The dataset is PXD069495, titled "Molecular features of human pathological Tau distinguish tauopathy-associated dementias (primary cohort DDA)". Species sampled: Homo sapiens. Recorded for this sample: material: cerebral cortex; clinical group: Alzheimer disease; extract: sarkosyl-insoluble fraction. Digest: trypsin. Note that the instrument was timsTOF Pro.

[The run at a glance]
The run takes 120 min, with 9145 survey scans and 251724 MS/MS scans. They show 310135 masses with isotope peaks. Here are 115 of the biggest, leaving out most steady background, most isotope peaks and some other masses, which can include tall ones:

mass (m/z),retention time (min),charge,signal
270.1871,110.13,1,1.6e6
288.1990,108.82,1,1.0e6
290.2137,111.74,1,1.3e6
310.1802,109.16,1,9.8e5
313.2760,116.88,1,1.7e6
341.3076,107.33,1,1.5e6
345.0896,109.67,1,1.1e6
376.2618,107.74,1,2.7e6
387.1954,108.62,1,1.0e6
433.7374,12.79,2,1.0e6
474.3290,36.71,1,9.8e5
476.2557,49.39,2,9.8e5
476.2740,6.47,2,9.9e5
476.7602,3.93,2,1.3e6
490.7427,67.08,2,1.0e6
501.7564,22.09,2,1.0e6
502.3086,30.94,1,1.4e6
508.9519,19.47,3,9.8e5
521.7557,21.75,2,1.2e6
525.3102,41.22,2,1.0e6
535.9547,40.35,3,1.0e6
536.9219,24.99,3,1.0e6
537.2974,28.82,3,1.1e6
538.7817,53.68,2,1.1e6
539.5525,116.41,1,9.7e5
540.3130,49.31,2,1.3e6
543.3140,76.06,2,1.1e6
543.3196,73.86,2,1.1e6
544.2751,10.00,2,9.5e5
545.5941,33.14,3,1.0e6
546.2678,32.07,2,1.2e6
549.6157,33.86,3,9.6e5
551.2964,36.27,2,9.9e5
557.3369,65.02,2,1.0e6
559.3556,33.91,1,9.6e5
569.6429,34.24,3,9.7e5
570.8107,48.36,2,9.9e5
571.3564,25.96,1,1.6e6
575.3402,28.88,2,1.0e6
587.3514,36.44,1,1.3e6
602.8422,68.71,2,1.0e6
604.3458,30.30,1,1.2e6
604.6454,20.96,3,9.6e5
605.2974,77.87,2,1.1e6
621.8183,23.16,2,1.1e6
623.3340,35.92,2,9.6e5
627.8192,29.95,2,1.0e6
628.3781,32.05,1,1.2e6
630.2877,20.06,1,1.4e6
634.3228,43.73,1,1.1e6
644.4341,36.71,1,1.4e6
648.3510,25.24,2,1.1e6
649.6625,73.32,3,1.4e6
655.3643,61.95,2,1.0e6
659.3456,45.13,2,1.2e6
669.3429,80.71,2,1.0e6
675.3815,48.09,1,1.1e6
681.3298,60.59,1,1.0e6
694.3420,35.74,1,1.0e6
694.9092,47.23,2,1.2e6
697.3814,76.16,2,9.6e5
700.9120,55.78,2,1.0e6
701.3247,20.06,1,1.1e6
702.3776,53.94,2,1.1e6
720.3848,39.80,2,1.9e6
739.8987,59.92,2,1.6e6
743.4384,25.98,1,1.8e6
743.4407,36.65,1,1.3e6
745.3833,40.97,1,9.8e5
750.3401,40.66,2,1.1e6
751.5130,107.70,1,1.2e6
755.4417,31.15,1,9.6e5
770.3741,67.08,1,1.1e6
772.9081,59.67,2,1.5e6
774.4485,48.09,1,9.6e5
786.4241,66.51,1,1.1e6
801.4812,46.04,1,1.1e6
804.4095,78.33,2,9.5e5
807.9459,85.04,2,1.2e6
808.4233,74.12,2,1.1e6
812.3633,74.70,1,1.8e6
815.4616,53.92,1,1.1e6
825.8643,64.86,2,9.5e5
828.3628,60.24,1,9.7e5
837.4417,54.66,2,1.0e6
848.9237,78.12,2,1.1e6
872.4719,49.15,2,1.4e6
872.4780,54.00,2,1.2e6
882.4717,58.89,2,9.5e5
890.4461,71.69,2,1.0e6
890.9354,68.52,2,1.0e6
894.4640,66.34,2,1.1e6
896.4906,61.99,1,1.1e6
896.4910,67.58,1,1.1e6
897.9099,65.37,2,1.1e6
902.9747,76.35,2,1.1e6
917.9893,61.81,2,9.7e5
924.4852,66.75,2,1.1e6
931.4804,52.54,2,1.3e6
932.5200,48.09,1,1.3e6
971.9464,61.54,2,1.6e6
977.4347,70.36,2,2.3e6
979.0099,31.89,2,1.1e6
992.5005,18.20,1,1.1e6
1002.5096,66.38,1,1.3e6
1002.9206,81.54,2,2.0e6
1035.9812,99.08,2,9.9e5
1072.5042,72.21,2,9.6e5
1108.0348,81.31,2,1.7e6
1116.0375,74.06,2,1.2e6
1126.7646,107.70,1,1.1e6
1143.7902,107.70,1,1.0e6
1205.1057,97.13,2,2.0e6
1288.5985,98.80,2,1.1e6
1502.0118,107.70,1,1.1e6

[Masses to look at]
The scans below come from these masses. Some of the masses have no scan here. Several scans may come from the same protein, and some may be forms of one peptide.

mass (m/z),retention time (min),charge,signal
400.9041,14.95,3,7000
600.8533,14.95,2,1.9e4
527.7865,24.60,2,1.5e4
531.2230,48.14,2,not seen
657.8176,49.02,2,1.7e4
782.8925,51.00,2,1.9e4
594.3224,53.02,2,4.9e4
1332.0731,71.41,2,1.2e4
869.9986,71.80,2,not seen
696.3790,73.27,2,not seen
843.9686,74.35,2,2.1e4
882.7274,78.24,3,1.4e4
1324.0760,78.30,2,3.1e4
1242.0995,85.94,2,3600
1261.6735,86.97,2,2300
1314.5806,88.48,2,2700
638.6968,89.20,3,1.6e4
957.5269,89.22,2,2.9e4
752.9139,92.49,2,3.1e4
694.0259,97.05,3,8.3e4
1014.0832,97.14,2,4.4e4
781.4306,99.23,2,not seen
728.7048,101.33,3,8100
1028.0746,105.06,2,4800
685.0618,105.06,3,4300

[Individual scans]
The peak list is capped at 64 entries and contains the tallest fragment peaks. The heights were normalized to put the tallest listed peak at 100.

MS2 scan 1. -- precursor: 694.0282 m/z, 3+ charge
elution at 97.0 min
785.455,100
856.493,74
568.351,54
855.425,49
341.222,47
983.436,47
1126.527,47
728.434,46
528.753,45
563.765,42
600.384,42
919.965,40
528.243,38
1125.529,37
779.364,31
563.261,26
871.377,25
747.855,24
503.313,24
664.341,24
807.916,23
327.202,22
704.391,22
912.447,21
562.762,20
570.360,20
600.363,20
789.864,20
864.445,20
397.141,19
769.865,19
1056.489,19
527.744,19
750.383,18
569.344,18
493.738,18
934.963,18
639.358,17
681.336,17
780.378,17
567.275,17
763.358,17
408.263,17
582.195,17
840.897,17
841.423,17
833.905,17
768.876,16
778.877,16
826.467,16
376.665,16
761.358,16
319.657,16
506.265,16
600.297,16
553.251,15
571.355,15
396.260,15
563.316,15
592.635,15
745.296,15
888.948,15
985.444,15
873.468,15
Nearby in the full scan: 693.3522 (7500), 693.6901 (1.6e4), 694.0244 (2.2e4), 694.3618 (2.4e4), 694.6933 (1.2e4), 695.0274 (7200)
Peak labels: 785.46 y9 | 856.49 y10 | 341.22 b3 | 983.44 b8 | 1126.53 b10 13C | 728.43 y8 | 1125.53 b10 | 503.31 y5 | 327.20 y7-H2O²⁺ | 600.36 y6
Assignment: LVQIEYALAAVAGGAPSVGIK and an iron(III) ion in place of three protons (+52.911 Da), position not fixed by the fragments
Probability: 40%
Not ruled out: none
From: Proteasome subunit alpha type-2 (PSMA2, P25787), if the peptide is right

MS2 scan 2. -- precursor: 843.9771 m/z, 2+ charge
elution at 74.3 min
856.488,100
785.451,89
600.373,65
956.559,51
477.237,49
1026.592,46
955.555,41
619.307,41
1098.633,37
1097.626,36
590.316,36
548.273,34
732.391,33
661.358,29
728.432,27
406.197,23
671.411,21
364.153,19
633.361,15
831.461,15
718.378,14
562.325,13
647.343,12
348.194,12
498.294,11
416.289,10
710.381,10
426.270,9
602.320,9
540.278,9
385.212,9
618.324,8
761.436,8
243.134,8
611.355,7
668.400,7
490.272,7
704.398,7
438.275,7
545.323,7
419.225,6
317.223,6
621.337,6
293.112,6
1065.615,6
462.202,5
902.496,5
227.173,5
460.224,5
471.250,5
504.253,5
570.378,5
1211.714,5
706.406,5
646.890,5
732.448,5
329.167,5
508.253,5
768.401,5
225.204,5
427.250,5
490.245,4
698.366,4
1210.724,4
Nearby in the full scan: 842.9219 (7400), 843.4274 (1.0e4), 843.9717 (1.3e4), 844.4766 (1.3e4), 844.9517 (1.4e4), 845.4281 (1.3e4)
Peak labels: 856.49 y10 | 785.45 y9 | 600.37 y6 | 477.24 b4 | 1026.59 y12 | 955.56 y11 | 1098.63 y13 13C | 1097.63 y13 | 590.32 b5 | 732.39 b7 | 661.36 b6 | 728.43 y8 | 406.20 b3 | 671.41 y7 | 364.15 int EYA | 633.36 a6 | 831.46 b8 | 562.33 a5 | 348.19 int YAL | 416.29 y4 | 243.13 b2 | 704.40 a7 | 317.22 y3 | 293.11 int EY | 902.50 b9 | 1210.72 y14
Assignment: IEYALAAVAGGAPSVGIK
Probability: 99%
Not ruled out: none
From: Proteasome subunit alpha type-2 (PSMA2, P25787)

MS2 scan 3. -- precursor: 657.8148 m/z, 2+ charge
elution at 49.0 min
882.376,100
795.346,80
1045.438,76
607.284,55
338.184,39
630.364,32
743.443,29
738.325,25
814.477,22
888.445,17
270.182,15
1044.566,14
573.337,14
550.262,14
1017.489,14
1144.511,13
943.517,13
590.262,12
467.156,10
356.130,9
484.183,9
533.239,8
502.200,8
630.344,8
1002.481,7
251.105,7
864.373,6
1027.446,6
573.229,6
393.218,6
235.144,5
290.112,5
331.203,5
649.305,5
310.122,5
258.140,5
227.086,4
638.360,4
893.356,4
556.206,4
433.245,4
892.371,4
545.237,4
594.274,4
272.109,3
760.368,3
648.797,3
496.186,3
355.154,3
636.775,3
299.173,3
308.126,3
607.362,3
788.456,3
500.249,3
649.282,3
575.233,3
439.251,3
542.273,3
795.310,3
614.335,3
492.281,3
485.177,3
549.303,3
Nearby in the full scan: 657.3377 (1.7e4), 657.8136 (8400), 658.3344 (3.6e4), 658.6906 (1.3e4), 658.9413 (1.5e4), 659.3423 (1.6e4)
Peak labels: 882.38 y8 | 795.35 y7 | 1045.44 y9 | 607.28 y5 | 338.18 y2 | 738.33 y6 | 270.18 b3 | 550.26 y4 | 1144.51 y10 | 590.26 y5-NH3 | 533.24 y4-NH3 | 251.11 int YS | 864.37 y8-H2O | 290.11 int YSG-H2O | 433.25 b4 | 308.13 int YSG
Assignment: GLVYSGMGPDYR
Probability: 99%
Not ruled out: none
From: Proteasome subunit alpha type-2 (PSMA2, P25787)

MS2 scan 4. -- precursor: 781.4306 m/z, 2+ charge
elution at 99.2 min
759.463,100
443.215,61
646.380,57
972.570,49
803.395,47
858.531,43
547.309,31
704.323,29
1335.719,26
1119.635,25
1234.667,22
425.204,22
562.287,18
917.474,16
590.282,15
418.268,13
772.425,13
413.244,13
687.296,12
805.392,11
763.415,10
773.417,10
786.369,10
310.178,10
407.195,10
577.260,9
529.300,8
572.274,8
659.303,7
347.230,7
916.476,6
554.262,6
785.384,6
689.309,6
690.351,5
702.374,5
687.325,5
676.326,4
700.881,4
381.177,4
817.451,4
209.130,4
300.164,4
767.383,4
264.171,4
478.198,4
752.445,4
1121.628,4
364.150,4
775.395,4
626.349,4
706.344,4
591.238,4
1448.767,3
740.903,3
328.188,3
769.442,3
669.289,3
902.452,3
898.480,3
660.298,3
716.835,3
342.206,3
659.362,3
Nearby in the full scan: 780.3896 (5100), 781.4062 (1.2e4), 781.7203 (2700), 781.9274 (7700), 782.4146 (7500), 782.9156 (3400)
Peak labels: none made
Assignment: unknown

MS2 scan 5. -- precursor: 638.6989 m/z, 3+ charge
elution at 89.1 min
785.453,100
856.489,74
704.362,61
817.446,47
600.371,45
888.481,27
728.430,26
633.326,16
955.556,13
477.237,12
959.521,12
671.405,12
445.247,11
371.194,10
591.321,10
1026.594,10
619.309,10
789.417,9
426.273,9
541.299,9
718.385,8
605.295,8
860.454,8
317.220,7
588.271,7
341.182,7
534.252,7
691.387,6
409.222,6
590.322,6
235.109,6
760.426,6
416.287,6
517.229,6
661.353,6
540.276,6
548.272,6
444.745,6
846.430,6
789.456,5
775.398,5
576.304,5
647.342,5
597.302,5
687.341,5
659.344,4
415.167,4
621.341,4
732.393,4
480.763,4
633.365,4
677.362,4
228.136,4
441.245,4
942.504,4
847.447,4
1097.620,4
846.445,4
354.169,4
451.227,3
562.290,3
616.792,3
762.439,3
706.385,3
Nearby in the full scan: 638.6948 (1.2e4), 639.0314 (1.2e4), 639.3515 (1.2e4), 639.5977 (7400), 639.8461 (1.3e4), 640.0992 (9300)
Against scan 2, this peptide measures about 227.14 Da heavier. Recurring here: that scan's y4, y6, y7, y8, y9, y10, y11 and y12. Moved by the same mass: that scan's b3 to 633.33 (b5 here), b4 to 704.36 (b6 here), b5 to 817.45 (b7 here), b6 to 888.48 (b8 here), b7 to 959.52 (b9 here).
Peak labels: 785.45 y9 | 856.49 y10 | 704.36 b6 | 817.45 b7 | 600.37 y6 | 888.48 b8 | 728.43 y8 | 633.33 b5 | 955.56 y11 | 477.24 int IEYA | 959.52 b9 | 671.41 y7 | 371.19 int QIE | 1026.59 y12 | 317.22 y3 | 341.18 int PSVG | 235.11 int YA | 416.29 y4 | 789.46 a7 | 687.34 b6-NH3 | 228.14 b2
Assignment: VQIEYALAAVAGGAPSVGIK
Probability: 99%
Not ruled out: none
From: Proteasome subunit alpha type-2 (PSMA2, P25787)

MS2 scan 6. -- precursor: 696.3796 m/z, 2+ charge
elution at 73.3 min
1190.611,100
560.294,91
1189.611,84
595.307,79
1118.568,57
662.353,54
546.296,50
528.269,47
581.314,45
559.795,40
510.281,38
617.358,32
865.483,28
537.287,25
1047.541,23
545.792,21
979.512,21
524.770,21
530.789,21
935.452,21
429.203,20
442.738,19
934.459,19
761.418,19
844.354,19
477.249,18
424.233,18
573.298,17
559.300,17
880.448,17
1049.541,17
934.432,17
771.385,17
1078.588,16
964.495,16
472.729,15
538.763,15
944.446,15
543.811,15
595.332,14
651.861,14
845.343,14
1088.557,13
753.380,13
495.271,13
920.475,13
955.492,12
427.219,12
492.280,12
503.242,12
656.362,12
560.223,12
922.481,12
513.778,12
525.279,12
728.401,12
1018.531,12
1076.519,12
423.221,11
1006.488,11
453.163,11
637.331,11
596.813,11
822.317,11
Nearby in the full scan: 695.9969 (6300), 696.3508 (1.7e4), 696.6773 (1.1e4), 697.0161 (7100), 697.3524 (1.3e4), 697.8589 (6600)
Peak labels: 1190.61 b11 13C | 1189.61 b11 | 595.31 b11²⁺ | 1118.57 b10 | 528.27 b5 | 559.80 b10²⁺ | 1047.54 b9 | 429.20 b4 | 934.46 b8 | 424.23 y8-NH3²⁺ | 771.39 b7 | 651.86 b12²⁺ | 753.38 b7-H2O | 427.22 int PTEV | 656.36 b6 | 637.33 y12-NH3²⁺
Assignment: TPTEVKDYLAAIA
Probability: 95%
Not ruled out: none
From: Proteasome subunit alpha type-2 (PSMA2, P25787)

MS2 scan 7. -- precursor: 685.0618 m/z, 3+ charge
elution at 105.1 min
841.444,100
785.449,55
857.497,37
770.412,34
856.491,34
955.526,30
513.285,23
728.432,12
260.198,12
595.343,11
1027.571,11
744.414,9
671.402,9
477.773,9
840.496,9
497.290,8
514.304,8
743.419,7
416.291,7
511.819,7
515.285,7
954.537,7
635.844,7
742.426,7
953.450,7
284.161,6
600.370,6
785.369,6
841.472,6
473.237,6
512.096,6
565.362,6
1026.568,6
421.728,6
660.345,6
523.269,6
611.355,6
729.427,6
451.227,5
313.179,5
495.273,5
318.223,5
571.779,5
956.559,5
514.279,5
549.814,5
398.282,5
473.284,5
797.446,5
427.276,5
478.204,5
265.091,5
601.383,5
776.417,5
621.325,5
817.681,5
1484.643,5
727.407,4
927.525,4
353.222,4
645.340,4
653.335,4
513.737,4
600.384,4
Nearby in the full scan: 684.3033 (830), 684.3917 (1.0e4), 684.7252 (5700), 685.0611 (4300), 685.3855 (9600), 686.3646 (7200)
Peak labels: 785.45 y9 | 857.50 y10 13C | 856.49 y10 | 728.43 y8 | 260.20 y2 | 1027.57 b9 | 671.40 y7 | 416.29 y4 | 284.16 int PSV | 600.37 y6 | 956.56 b8
Assignment: [Delta:H(2)C(2)]-LVQIEYALAAVAGGAPSVGIK
Probability: 25%
Not ruled out: none
From: Proteasome subunit alpha type-2 (PSMA2, P25787), if the peptide is right

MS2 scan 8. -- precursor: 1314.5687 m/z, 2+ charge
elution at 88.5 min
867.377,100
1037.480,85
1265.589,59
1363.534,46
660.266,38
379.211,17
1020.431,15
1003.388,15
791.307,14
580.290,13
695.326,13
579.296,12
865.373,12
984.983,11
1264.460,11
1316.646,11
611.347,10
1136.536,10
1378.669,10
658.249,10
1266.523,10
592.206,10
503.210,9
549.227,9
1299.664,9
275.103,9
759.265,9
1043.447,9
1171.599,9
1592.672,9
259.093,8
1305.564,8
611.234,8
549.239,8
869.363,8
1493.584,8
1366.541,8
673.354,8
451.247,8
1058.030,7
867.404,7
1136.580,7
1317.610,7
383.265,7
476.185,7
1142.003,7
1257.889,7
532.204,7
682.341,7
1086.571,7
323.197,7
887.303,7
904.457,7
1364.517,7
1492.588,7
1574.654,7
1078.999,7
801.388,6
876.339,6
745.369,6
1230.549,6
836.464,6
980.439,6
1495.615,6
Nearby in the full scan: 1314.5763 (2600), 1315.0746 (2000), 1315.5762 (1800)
Peak labels: 867.38 y7 | 1037.48 y9 | 1265.59 y11 | 1363.53 b12 | 660.27 b6 | 379.21 y3 | 1003.39 b9-H2O | 791.31 b7 | 579.30 y5 | 1136.54 y10 | 1378.67 y12 | 1305.56 precursor-H2O²⁺ | 1493.58 b13 13C | 1142.00 y20²⁺ | 532.20 b5 | 1492.59 b13 | 1574.65 b14-NH3
Assignment: [Glu->pyro-Glu]-ESFEGQMTEDNIEVGIC[Propionamide]NEAGFR
Probability: 75%
Not ruled out: none
From: Proteasome subunit alpha type-2 (PSMA2, P25787), if the peptide is right

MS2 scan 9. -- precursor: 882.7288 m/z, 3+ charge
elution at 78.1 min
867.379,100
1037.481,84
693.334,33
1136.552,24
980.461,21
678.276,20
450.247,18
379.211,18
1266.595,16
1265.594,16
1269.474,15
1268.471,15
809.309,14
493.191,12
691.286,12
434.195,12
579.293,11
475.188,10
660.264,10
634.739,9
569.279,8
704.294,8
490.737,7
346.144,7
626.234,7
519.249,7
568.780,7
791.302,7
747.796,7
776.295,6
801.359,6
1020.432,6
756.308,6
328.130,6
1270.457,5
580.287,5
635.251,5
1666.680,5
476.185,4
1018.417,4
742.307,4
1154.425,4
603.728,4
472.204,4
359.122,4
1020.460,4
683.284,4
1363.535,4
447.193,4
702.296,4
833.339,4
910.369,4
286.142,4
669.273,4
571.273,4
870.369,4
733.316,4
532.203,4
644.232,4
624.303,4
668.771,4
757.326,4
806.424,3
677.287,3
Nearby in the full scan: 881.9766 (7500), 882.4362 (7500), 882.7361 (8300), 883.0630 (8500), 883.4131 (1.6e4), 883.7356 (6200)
Peak labels: 867.38 y7 | 1037.48 y9 | 693.33 y6 | 1136.55 y10 | 980.46 y8 | 678.28 b6 | 450.25 y4 | 379.21 y3 | 1266.60 y11 13C | 1265.59 y11 | 1269.47 b11 13C | 1268.47 b11 | 809.31 b7 | 493.19 b4 | 434.20 y7²⁺ | 579.29 y5 | 475.19 b4-H2O | 660.26 b6-H2O | 569.28 y10²⁺ 13C | 490.74 y8²⁺ | 346.14 b3-H2O | 519.25 y9²⁺ | 568.78 y10²⁺ | 791.30 b7-H2O | 1666.68 b15 | 1154.43 b10 | 472.20 int EDNI | 359.12 int EDN | 1020.46 y9-NH3 | 1363.54 b12-H2O | 910.37 b8 | 286.14 int EVG | 532.20 b5-H2O | 624.30 y11-H2O²⁺
Assignment: ESFEGQMTEDNIEVGIC[Propionamide]NEAGFR
Probability: 99%
Not ruled out: none
From: Proteasome subunit alpha type-2 (PSMA2, P25787)

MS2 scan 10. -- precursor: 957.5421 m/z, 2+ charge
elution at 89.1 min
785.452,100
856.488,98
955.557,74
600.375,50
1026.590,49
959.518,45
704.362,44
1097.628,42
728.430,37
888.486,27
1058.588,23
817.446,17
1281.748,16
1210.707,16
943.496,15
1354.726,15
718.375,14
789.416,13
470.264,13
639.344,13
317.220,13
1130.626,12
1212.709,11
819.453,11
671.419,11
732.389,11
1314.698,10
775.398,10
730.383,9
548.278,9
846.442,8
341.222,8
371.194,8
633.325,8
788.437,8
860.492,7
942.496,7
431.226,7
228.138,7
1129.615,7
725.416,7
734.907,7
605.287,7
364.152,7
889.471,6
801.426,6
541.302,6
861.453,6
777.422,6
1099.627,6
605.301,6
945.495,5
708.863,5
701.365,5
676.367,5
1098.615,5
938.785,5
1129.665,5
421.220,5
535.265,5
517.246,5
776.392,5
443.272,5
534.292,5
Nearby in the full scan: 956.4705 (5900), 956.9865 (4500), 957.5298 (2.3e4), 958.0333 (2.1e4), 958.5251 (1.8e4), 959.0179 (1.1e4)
Same neutral mass as scan 5, at another charge and at about the same time. The peaks in common include scan 5's y3, y6, y7, y8, y9, y10, y11 and y12.
Peak labels: 785.45 y9 | 856.49 y10 | 955.56 y11 | 600.38 y6 | 1026.59 y12 | 959.52 b9 | 704.36 b6 | 1097.63 y13 | 728.43 y8 | 888.49 b8 | 1058.59 b10 | 817.45 b7 | 1281.75 y15 | 1210.71 y14 | 470.26 b4 | 317.22 y3 | 671.42 y7 | 1314.70 b14 | 341.22 b3 | 371.19 int QIE | 633.33 b5 | 860.49 a8 | 942.50 b9-NH3 | 228.14 b2 | 1129.62 b11 | 364.15 int EYA | 676.37 a6
Assignment: VQIEYALAAVAGGAPSVGIK
Probability: 99%
Not ruled out: none
From: Proteasome subunit alpha type-2 (PSMA2, P25787)

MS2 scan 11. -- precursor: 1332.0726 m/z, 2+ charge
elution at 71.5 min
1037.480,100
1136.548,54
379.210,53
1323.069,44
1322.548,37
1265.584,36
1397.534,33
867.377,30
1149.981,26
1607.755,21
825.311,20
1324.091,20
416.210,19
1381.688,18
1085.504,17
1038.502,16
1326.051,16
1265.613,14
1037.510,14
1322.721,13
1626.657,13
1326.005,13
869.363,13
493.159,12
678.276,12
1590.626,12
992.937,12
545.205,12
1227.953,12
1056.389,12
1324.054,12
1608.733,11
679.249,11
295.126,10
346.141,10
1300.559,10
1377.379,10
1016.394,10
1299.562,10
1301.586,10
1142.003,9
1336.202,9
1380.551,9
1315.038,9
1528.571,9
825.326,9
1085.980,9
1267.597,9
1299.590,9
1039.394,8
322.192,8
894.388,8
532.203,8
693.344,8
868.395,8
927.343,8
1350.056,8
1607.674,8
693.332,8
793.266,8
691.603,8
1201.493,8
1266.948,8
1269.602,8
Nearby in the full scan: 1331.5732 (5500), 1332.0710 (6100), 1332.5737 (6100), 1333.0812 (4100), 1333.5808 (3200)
Peak labels: 1037.48 y9 | 1136.55 y10 | 379.21 y3 | 1323.07 precursor-NH3²⁺ | 1322.55 precursor-H2O²⁺ | 1265.58 y11 | 1397.53 b12 | 867.38 y7 | 1149.98 y20²⁺ | 1607.76 y14 | 825.31 b7 | 493.16 int M[Oxidation]TED | 678.28 b6 | 992.94 y17²⁺ | 346.14 b3-H2O | 1380.55 b12-NH3 | 322.19 y2 | 532.20 b5-H2O | 1607.67 b14-H2O | 693.33 y6
Assignment: ESFEGQM[Oxidation]TEDNIEVGIC[Propionamide]NEAGFR picked at isotope +1
Probability: 55%
Not ruled out: ESFEGQ[Deamidated]M[Oxidation]TEDNIEVGIC[Propionamide]NEAGFR [20%]; ESFEGQM[Oxidation]TEDN[Deamidated]IEVGIC[Propionamide]NEAGFR [10%]
From: Proteasome subunit alpha type-2 (PSMA2, P25787)

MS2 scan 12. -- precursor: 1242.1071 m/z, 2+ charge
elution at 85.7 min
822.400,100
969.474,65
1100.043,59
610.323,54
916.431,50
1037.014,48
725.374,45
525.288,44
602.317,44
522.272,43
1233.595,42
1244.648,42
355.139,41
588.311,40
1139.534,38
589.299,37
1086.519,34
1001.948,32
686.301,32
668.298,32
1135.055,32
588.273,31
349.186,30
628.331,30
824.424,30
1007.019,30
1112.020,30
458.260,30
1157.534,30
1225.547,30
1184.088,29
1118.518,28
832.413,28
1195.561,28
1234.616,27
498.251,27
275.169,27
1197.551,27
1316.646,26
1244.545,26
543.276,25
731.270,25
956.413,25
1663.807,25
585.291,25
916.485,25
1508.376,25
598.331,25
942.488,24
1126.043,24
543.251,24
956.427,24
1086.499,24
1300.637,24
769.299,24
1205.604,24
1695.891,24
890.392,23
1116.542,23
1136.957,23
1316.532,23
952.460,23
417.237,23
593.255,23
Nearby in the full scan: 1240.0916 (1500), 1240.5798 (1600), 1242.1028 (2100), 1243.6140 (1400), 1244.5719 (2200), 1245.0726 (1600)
Peak labels: 822.40 y7 | 969.47 y8 | 610.32 y5 | 916.43 b9 | 1233.60 precursor-NH3²⁺ | 1086.52 b11 | 1135.06 y21²⁺ | 275.17 y2 | 543.28 b6 | 956.41 b10-NH3 | 1126.04 y21-H2O²⁺ | 1695.89 y15 | 952.46 y8-NH3
Assignment: LTAGEAC[Propionamide]AQGLVTEVFPDSTFQK
Probability: 90%
Not ruled out: none
From: Enoyl-CoA delta isomerase 2 (ECI2, O75521)

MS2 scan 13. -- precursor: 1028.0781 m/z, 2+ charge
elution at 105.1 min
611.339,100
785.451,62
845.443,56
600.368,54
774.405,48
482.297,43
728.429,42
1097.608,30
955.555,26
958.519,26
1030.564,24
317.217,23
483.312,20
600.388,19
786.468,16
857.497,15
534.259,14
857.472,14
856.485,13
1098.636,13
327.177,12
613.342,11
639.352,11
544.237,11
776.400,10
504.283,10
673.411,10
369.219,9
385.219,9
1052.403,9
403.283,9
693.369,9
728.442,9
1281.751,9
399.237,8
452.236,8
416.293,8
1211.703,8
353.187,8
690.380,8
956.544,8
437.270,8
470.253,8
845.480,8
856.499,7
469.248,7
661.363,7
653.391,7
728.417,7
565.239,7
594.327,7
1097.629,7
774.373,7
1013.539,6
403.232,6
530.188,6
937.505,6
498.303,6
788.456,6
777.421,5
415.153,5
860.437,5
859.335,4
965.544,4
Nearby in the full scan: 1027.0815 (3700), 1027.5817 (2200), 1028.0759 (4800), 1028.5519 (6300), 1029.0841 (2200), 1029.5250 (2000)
Compared with scan 5, the neutral mass is about 141.07 Da heavier. Recurring here: that scan's y3, y4, y6, y8, y9, y10 and y11. Moved by the same mass: scan 5's b5 to 774.41 (b6 here), b6 to 845.44 (b7 here), b7 to 958.52 (b8 here).
Peak labels: 611.34 b5 | 785.45 y9 | 845.44 b7 | 600.37 y6 | 774.41 b6 | 482.30 b4 | 728.43 y8 | 955.56 y11 | 958.52 b8 | 317.22 y3 | 534.26 int QIEY | 856.49 y10 | 369.22 b3 | 1281.75 y15 | 416.29 y4 | 653.39 y7-H2O | 1097.63 y13
Assignment: [Formyl]-LVQIEYALAAVAGGAPSVGIK
Probability: 90%
Not ruled out: none
From: Proteasome subunit alpha type-2 (PSMA2, P25787)

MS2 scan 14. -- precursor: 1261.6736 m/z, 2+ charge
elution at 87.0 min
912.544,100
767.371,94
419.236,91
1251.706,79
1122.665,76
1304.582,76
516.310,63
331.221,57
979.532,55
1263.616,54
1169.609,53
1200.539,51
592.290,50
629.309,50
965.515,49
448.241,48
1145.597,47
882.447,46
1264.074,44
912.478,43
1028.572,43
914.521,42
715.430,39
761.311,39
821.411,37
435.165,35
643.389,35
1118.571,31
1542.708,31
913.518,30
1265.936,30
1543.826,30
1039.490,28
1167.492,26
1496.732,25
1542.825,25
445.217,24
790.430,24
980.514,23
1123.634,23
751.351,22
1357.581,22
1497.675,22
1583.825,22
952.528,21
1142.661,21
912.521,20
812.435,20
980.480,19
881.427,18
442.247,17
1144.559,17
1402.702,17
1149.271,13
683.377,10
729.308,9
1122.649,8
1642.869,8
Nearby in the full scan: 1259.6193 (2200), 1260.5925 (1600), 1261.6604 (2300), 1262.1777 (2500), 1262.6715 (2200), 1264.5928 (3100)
Peak labels: 767.37 b6 | 1251.71 y11 | 1122.67 y10 | 979.53 b8 | 1169.61 y19²⁺ | 643.39 y5 | 1543.83 y13 | 912.52 y8 | 1642.87 y14
Assignment: LAQQYYLVYQ[Deamidated]EPIPTAQLVQR
Probability: 50%
Not ruled out: LAQQYYLVYQEPIPTAQLVQR picked at isotope +1 [15%]; LAQQ[Deamidated]YYLVYQEPIPTAQLVQR [10%]
From: Proteasome subunit alpha type-2 (PSMA2, P25787), if the peptide is right

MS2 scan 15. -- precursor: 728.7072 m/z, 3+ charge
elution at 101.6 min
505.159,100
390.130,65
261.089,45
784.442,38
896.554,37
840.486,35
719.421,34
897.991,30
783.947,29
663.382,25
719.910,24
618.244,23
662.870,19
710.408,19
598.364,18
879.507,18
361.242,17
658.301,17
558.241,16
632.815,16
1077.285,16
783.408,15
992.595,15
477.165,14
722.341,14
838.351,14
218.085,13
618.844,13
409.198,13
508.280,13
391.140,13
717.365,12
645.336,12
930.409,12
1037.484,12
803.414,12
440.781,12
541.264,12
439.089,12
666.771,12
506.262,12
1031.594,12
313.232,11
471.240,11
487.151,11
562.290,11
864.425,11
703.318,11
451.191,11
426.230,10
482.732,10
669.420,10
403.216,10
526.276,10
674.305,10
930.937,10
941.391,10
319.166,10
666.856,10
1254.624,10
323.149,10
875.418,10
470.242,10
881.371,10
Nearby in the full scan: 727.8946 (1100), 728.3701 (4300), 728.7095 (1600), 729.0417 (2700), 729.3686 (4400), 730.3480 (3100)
Peak labels: 505.16 b4 | 390.13 b3 | 261.09 b2 | 784.44 y14²⁺ 13C | 896.55 y8 | 840.49 y15²⁺ | 719.42 y13²⁺ | 897.99 y16²⁺ | 783.95 y14²⁺ | 618.24 b5 | 662.87 y12²⁺ | 710.41 y13-H2O²⁺ | 598.36 y11²⁺ | 361.24 y3 | 992.60 y9-NH3 | 477.17 a4 | 487.15 b4-H2O
Assignment: YN[Ammonia-loss]EDLELEDAIHTAILTLK
Probability: 75%
Not ruled out: none
From: Proteasome subunit alpha type-2 (PSMA2, P25787), if the peptide is right

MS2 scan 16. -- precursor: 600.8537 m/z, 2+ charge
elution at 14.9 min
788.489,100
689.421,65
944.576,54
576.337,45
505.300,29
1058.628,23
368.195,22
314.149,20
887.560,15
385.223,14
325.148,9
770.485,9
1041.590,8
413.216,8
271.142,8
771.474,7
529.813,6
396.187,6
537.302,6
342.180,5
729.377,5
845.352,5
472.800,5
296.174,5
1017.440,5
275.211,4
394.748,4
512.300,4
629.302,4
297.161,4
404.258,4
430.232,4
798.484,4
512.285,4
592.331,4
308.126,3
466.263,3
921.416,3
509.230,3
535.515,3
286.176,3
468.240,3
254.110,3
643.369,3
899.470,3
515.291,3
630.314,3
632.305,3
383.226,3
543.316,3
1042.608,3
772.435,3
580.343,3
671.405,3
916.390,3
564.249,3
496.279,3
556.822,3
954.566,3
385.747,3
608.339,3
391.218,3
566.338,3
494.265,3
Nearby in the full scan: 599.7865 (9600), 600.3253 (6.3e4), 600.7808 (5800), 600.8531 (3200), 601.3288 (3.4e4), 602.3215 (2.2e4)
Peak labels: 788.49 y7 | 689.42 y6 | 944.58 y9 | 576.34 y5 | 505.30 y4 | 1058.63 y10 | 314.15 b4 | 887.56 y8 | 385.22 a5 | 770.49 y7-H2O | 1041.59 y10-NH3 | 413.22 b5 | 271.14 int NGV | 771.47 y7-NH3 | 529.81 y10²⁺ | 396.19 b5-NH3 | 342.18 int ANGV | 472.80 y9²⁺ | 275.21 y2 | 394.75 y7²⁺ | 404.26 y3 | 430.23 int ATEK | 512.29 b6 | 592.33 precursor-NH3²⁺ | 286.18 int LAT | 671.41 y6-H2O | 556.82 y11-NH3²⁺ | 385.75 y7-H2O²⁺ | 608.34 b7-NH3
Assignment: AANGVVLATEKK
Probability: 99%
Not ruled out: none
From: Proteasome subunit alpha type-2 (PSMA2, P25787)

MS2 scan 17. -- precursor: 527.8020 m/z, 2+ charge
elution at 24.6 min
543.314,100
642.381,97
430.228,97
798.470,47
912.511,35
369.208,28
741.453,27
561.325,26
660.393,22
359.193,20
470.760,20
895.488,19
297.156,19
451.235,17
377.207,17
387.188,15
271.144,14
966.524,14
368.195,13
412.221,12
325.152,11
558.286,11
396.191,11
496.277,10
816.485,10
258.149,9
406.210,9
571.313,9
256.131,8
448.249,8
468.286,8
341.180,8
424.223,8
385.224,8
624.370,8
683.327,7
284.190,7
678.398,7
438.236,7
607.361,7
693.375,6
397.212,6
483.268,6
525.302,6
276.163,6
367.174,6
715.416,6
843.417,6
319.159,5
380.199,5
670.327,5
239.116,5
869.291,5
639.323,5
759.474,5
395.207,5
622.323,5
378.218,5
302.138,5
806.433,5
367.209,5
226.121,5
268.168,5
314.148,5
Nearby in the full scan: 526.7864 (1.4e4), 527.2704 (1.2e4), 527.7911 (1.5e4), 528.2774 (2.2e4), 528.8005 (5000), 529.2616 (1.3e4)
Peak labels: none made
Assignment: no reliable match

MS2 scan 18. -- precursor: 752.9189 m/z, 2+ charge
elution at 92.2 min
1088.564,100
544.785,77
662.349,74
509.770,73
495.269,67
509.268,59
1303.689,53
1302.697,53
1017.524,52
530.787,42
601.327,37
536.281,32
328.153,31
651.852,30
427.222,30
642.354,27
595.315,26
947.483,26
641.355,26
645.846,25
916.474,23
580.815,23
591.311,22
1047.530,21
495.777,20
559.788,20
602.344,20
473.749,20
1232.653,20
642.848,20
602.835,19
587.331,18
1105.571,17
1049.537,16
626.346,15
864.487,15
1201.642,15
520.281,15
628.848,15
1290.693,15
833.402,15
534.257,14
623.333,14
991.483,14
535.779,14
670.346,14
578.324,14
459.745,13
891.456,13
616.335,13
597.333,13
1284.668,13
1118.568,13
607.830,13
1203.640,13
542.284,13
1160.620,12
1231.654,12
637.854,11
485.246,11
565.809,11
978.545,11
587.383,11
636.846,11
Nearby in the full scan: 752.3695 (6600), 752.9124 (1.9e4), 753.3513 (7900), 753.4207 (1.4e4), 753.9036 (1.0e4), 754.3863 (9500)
Against scan 6, this peptide measures about 113.08 Da heavier. Shifted by that mass: that scan's b4 to 542.28 (b5 here), b5 to 641.36 (b6 here), b8 to 1047.53 (b9 here), b9 to 1160.62 (b10 here), b10 to 1231.65 (b11 here).
Peak labels: 1303.69 b12 13C | 1302.70 b12 | 328.15 int PTE | 651.85 b12²⁺ | 427.22 int PTEV | 641.36 b6 | 645.85 y12²⁺ | 580.82 b10²⁺ | 1047.53 b9 | 642.85 b12-H2O²⁺ | 864.49 y8 | 520.28 int KDYL | 1290.69 y12 | 623.33 b6-H2O | 670.35 int PTEVKD | 616.34 b11²⁺ | 597.33 y11²⁺ | 1284.67 b12-H2O | 607.83 b11-NH3²⁺ | 542.28 b5 | 1160.62 b10 | 1231.65 b11 | 636.85 y12-H2O²⁺
Assignment: LTPTEVKDYLAAIA
Probability: 99%
Not ruled out: none
From: Proteasome subunit alpha type-2 (PSMA2, P25787)

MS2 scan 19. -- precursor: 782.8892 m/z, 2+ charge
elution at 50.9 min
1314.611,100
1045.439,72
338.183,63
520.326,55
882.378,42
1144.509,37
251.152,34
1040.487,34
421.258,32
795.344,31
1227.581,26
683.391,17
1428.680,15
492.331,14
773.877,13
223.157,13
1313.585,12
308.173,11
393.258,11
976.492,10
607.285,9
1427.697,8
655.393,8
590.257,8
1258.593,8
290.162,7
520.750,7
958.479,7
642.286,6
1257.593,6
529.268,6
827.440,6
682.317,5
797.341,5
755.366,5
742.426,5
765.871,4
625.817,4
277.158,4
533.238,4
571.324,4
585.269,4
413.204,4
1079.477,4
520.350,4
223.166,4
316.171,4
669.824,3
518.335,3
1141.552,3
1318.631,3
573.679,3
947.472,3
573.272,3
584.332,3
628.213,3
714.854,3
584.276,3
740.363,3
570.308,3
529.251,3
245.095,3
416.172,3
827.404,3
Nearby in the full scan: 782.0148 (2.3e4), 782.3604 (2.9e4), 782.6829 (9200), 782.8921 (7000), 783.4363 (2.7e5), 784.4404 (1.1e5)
Relative to scan 3, this peptide measures about 250.15 Da heavier. Shared peaks include scan 3's y2, y5, y7, y8, y9 and y10. Moved by the same mass: scan 3's b3 to 520.33 (b5 here), b4 to 683.39 (b6 here).
Peak labels: 1314.61 y12 | 1045.44 y9 | 338.18 y2 | 520.33 b5 | 882.38 y8 | 1144.51 y10 | 251.15 b2 | 421.26 b4 | 795.34 y7 | 1227.58 b12 | 683.39 b6 | 492.33 a5 | 773.88 precursor-H2O²⁺ | 223.16 a2 | 308.17 b3 | 393.26 a4 | 607.29 y5 | 1427.70 y13 | 655.39 a6 | 590.26 y5-NH3 | 1258.59 y11 13C | 290.16 b3-H2O | 958.48 b9 | 1257.59 y11 | 827.44 b8 | 533.24 y4-NH3
Assignment: HIGLVYSGMGPDYR
Probability: 99%
Not ruled out: none
From: Proteasome subunit alpha type-2 (PSMA2, P25787)

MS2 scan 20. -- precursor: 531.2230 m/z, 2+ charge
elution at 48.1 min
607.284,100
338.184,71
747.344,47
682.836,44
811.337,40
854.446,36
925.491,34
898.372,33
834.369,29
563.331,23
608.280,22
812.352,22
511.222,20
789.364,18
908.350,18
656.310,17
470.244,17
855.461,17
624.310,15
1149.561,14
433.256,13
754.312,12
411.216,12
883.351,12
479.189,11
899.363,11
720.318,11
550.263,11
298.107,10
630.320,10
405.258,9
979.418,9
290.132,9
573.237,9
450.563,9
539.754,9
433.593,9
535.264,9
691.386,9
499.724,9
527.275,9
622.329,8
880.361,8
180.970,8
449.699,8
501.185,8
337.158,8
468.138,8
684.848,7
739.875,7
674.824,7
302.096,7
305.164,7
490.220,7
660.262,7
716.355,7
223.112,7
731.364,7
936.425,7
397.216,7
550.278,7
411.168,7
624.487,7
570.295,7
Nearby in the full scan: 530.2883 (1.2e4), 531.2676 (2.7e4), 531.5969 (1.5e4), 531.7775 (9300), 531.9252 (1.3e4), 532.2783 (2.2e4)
Against scan 3, this peptide measures about 253.18 Da lighter. The peaks in common include scan 3's y2, y4 and y5.
Peak labels: 607.28 y5 | 338.18 y2 | 747.34 y7-CH4SO | 811.34 y7 | 898.37 y8 | 834.37 y8-CH4SO | 754.31 y6 | 550.26 y4 | 880.36 y8-H2O | 660.26 b7-CH4SO | 223.11 a2
Assignment: YSGM[Oxidation]GPDYR
Probability: 99%
Not ruled out: none
From: Proteasome subunit alpha type-2 (PSMA2, P25787)

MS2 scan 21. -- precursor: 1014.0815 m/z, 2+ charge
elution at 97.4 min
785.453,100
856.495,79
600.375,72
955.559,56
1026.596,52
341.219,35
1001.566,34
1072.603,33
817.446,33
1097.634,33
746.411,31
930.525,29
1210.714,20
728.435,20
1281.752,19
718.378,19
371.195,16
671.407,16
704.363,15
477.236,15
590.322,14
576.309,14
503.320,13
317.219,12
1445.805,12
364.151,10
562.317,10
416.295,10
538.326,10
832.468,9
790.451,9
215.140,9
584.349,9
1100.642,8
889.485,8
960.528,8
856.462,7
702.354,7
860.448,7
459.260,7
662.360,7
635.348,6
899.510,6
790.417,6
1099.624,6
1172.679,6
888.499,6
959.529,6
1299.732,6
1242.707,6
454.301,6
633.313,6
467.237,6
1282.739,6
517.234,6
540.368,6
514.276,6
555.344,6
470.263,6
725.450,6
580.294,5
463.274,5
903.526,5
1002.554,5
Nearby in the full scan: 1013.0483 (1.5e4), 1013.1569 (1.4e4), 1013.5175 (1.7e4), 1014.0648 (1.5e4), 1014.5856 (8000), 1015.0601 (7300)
Against scan 13, this peptide measures about 27.99 Da lighter. Shared peaks include that scan's y3, y6, y8, y9, y10, y11, y13 and y15. Shifted by that mass: scan 13's b3 to 341.22, b4 to 454.30, b6 to 746.41, b7 to 817.45, b8 to 930.53.
Peak labels: 785.45 y9 | 856.50 y10 | 600.38 y6 | 955.56 y11 | 1026.60 y12 | 341.22 b3 | 1001.57 b9 | 1072.60 b10 | 817.45 b7 | 1097.63 y13 | 746.41 b6 | 930.53 b8 | 1210.71 y14 | 728.44 y8 | 1281.75 y15 | 371.20 int QIE | 671.41 y7 | 477.24 int IEYA | 503.32 y5 | 317.22 y3 | 364.15 int EYA | 1299.73 b13 | 1242.71 b12 | 454.30 b4 | 470.26 int VQIE
Assignment: LVQIEYALAAVAGGAPSVGIK
Probability: 99%
Not ruled out: none
From: Proteasome subunit alpha type-2 (PSMA2, P25787)

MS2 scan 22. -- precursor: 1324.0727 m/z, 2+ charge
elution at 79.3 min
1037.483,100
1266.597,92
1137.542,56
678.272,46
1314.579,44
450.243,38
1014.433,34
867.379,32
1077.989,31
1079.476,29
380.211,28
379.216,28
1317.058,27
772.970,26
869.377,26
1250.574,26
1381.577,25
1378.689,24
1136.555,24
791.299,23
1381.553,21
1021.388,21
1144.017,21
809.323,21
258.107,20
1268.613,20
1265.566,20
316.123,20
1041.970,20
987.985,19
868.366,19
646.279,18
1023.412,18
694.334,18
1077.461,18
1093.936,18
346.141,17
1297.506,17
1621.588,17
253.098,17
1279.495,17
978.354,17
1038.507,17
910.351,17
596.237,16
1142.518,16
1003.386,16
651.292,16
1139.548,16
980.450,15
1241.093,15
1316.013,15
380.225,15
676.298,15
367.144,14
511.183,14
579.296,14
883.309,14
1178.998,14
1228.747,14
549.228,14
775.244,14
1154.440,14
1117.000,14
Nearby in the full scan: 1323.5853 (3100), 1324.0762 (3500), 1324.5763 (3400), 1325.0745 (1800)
Compared with scan 9, the neutral mass is about 0.97 Da heavier. Shared peaks include that scan's b10, y3, y4, y5, y7, y8, y9 and y10.
Peak labels: 1037.48 y9 | 678.27 b6 | 450.24 y4 | 867.38 y7 | 1077.99 y19²⁺ | 379.22 y3 | 869.38 y15²⁺ | 1378.69 y12 | 1136.56 y10 | 791.30 b7-H2O | 1021.39 b9-H2O | 809.32 b7 | 258.11 int EAG | 346.14 b3-H2O | 910.35 b8 | 1142.52 y20²⁺ | 980.45 y8 | 676.30 y6-NH3 | 579.30 y5 | 1154.44 b10
Assignment: ESFEGQMTEDN[Deamidated]IEVGIC[Propionamide]NEAGFR
Probability: 70%
Not ruled out: ESFEGQMTEDNIEVGIC[Propionamide]NEAGFR picked at isotope +1 [15%]
A deamidated peptide is hard to tell from a heavier isotope of the unmodified one.
From: Proteasome subunit alpha type-2 (PSMA2, P25787)

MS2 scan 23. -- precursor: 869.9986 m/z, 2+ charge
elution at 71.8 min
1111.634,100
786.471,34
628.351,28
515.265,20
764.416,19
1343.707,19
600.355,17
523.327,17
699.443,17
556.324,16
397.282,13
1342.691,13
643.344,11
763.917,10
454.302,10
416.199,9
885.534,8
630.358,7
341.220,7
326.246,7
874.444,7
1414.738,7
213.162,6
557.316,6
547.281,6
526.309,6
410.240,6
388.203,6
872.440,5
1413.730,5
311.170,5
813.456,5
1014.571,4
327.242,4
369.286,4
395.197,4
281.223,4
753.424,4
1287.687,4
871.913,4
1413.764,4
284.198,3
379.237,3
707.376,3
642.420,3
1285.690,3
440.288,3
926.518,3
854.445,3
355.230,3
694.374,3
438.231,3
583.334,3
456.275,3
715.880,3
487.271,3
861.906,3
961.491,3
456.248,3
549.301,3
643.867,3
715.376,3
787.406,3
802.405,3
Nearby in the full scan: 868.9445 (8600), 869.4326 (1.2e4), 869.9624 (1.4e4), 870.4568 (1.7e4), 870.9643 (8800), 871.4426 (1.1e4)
Peak labels: 1111.63 y11 | 786.47 y8 | 628.35 b6 | 764.42 y15²⁺ 13C | 600.36 a6 | 699.44 y7 | 556.32 y11²⁺ | 397.28 b4 | 1342.69 y13 | 643.34 y12²⁺ | 763.92 y15²⁺ | 454.30 b5 | 416.20 int LAGC[Propionamide] | 885.53 y9 | 341.22 int VLAG | 326.25 b3 | 1414.74 y14 13C | 213.16 b2 | 1413.73 y14 | 813.46 y16²⁺ | 1014.57 y10 | 369.29 a4 | 284.20 int VLA | 707.38 y14²⁺ | 642.42 y6 | 1285.69 y12 | 854.45 b8
Assignment: IVLAGC[Propionamide]PEVSGPTLLAK
Probability: 99%
Not ruled out: none
From: Trans-3-hydroxy-L-proline dehydratase (L3HYPDH, Q96EM0)

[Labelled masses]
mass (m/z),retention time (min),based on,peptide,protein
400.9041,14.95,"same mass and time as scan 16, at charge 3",AANGVVLATEKK,PSMA2
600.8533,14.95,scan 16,AANGVVLATEKK,PSMA2
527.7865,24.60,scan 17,unassigned,-
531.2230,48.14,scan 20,YSGM[Oxidation]GPDYR,PSMA2
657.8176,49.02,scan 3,GLVYSGMGPDYR,PSMA2
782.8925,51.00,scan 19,HIGLVYSGMGPDYR,PSMA2
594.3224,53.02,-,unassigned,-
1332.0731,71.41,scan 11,ESFEGQM[Oxidation]TEDNIEVGIC[Propionamide]NEAGFR picked at isotope +1 (modification uncertain),PSMA2
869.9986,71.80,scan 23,IVLAGC[Propionamide]PEVSGPTLLAK,L3HYPDH
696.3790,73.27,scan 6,TPTEVKDYLAAIA,PSMA2
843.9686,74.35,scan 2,IEYALAAVAGGAPSVGIK,PSMA2
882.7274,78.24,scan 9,ESFEGQMTEDNIEVGIC[Propionamide]NEAGFR,PSMA2
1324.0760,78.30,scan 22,ESFEGQMTEDN[Deamidated]IEVGIC[Propionamide]NEAGFR (uncertain),PSMA2
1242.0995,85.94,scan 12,LTAGEAC[Propionamide]AQGLVTEVFPDSTFQK,ECI2
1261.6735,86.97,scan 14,LAQQYYLVYQ[Deamidated]EPIPTAQLVQR (uncertain),"PSMA2, if the peptide is right"
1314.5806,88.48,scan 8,[Glu->pyro-Glu]-ESFEGQMTEDNIEVGIC[Propionamide]NEAGFR (uncertain),"PSMA2, if the peptide is right"
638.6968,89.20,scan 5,VQIEYALAAVAGGAPSVGIK,PSMA2
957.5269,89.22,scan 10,VQIEYALAAVAGGAPSVGIK,PSMA2
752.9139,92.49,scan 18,LTPTEVKDYLAAIA,PSMA2
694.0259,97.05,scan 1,"LVQIEYALAAVAGGAPSVGIK, carrying an iron(III) ion in place of three protons (+52.911 Da) at an undetermined site (only a guess)","PSMA2, if the peptide is right"
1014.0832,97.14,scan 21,LVQIEYALAAVAGGAPSVGIK,PSMA2
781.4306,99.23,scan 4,unassigned,-
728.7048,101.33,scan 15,YN[Ammonia-loss]EDLELEDAIHTAILTLK (uncertain),"PSMA2, if the peptide is right"
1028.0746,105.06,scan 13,[Formyl]-LVQIEYALAAVAGGAPSVGIK,PSMA2
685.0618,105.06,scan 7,[Delta:H(2)C(2)]-LVQIEYALAAVAGGAPSVGIK (only a guess),"PSMA2, if the peptide is right"

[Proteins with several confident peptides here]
- Scans 2, 3, 5, 6, 9, 10, 11, 13, 16, 18, 19, 20, 21 and 22: 10 peptides of Proteasome subunit alpha type-2 (PSMA2, P25787). These scans cover residues 19-51, 71-84, 197-219 and 221-234 of its 234 residues. Scans 1, 7, 8, 14 and 15 may belong here too.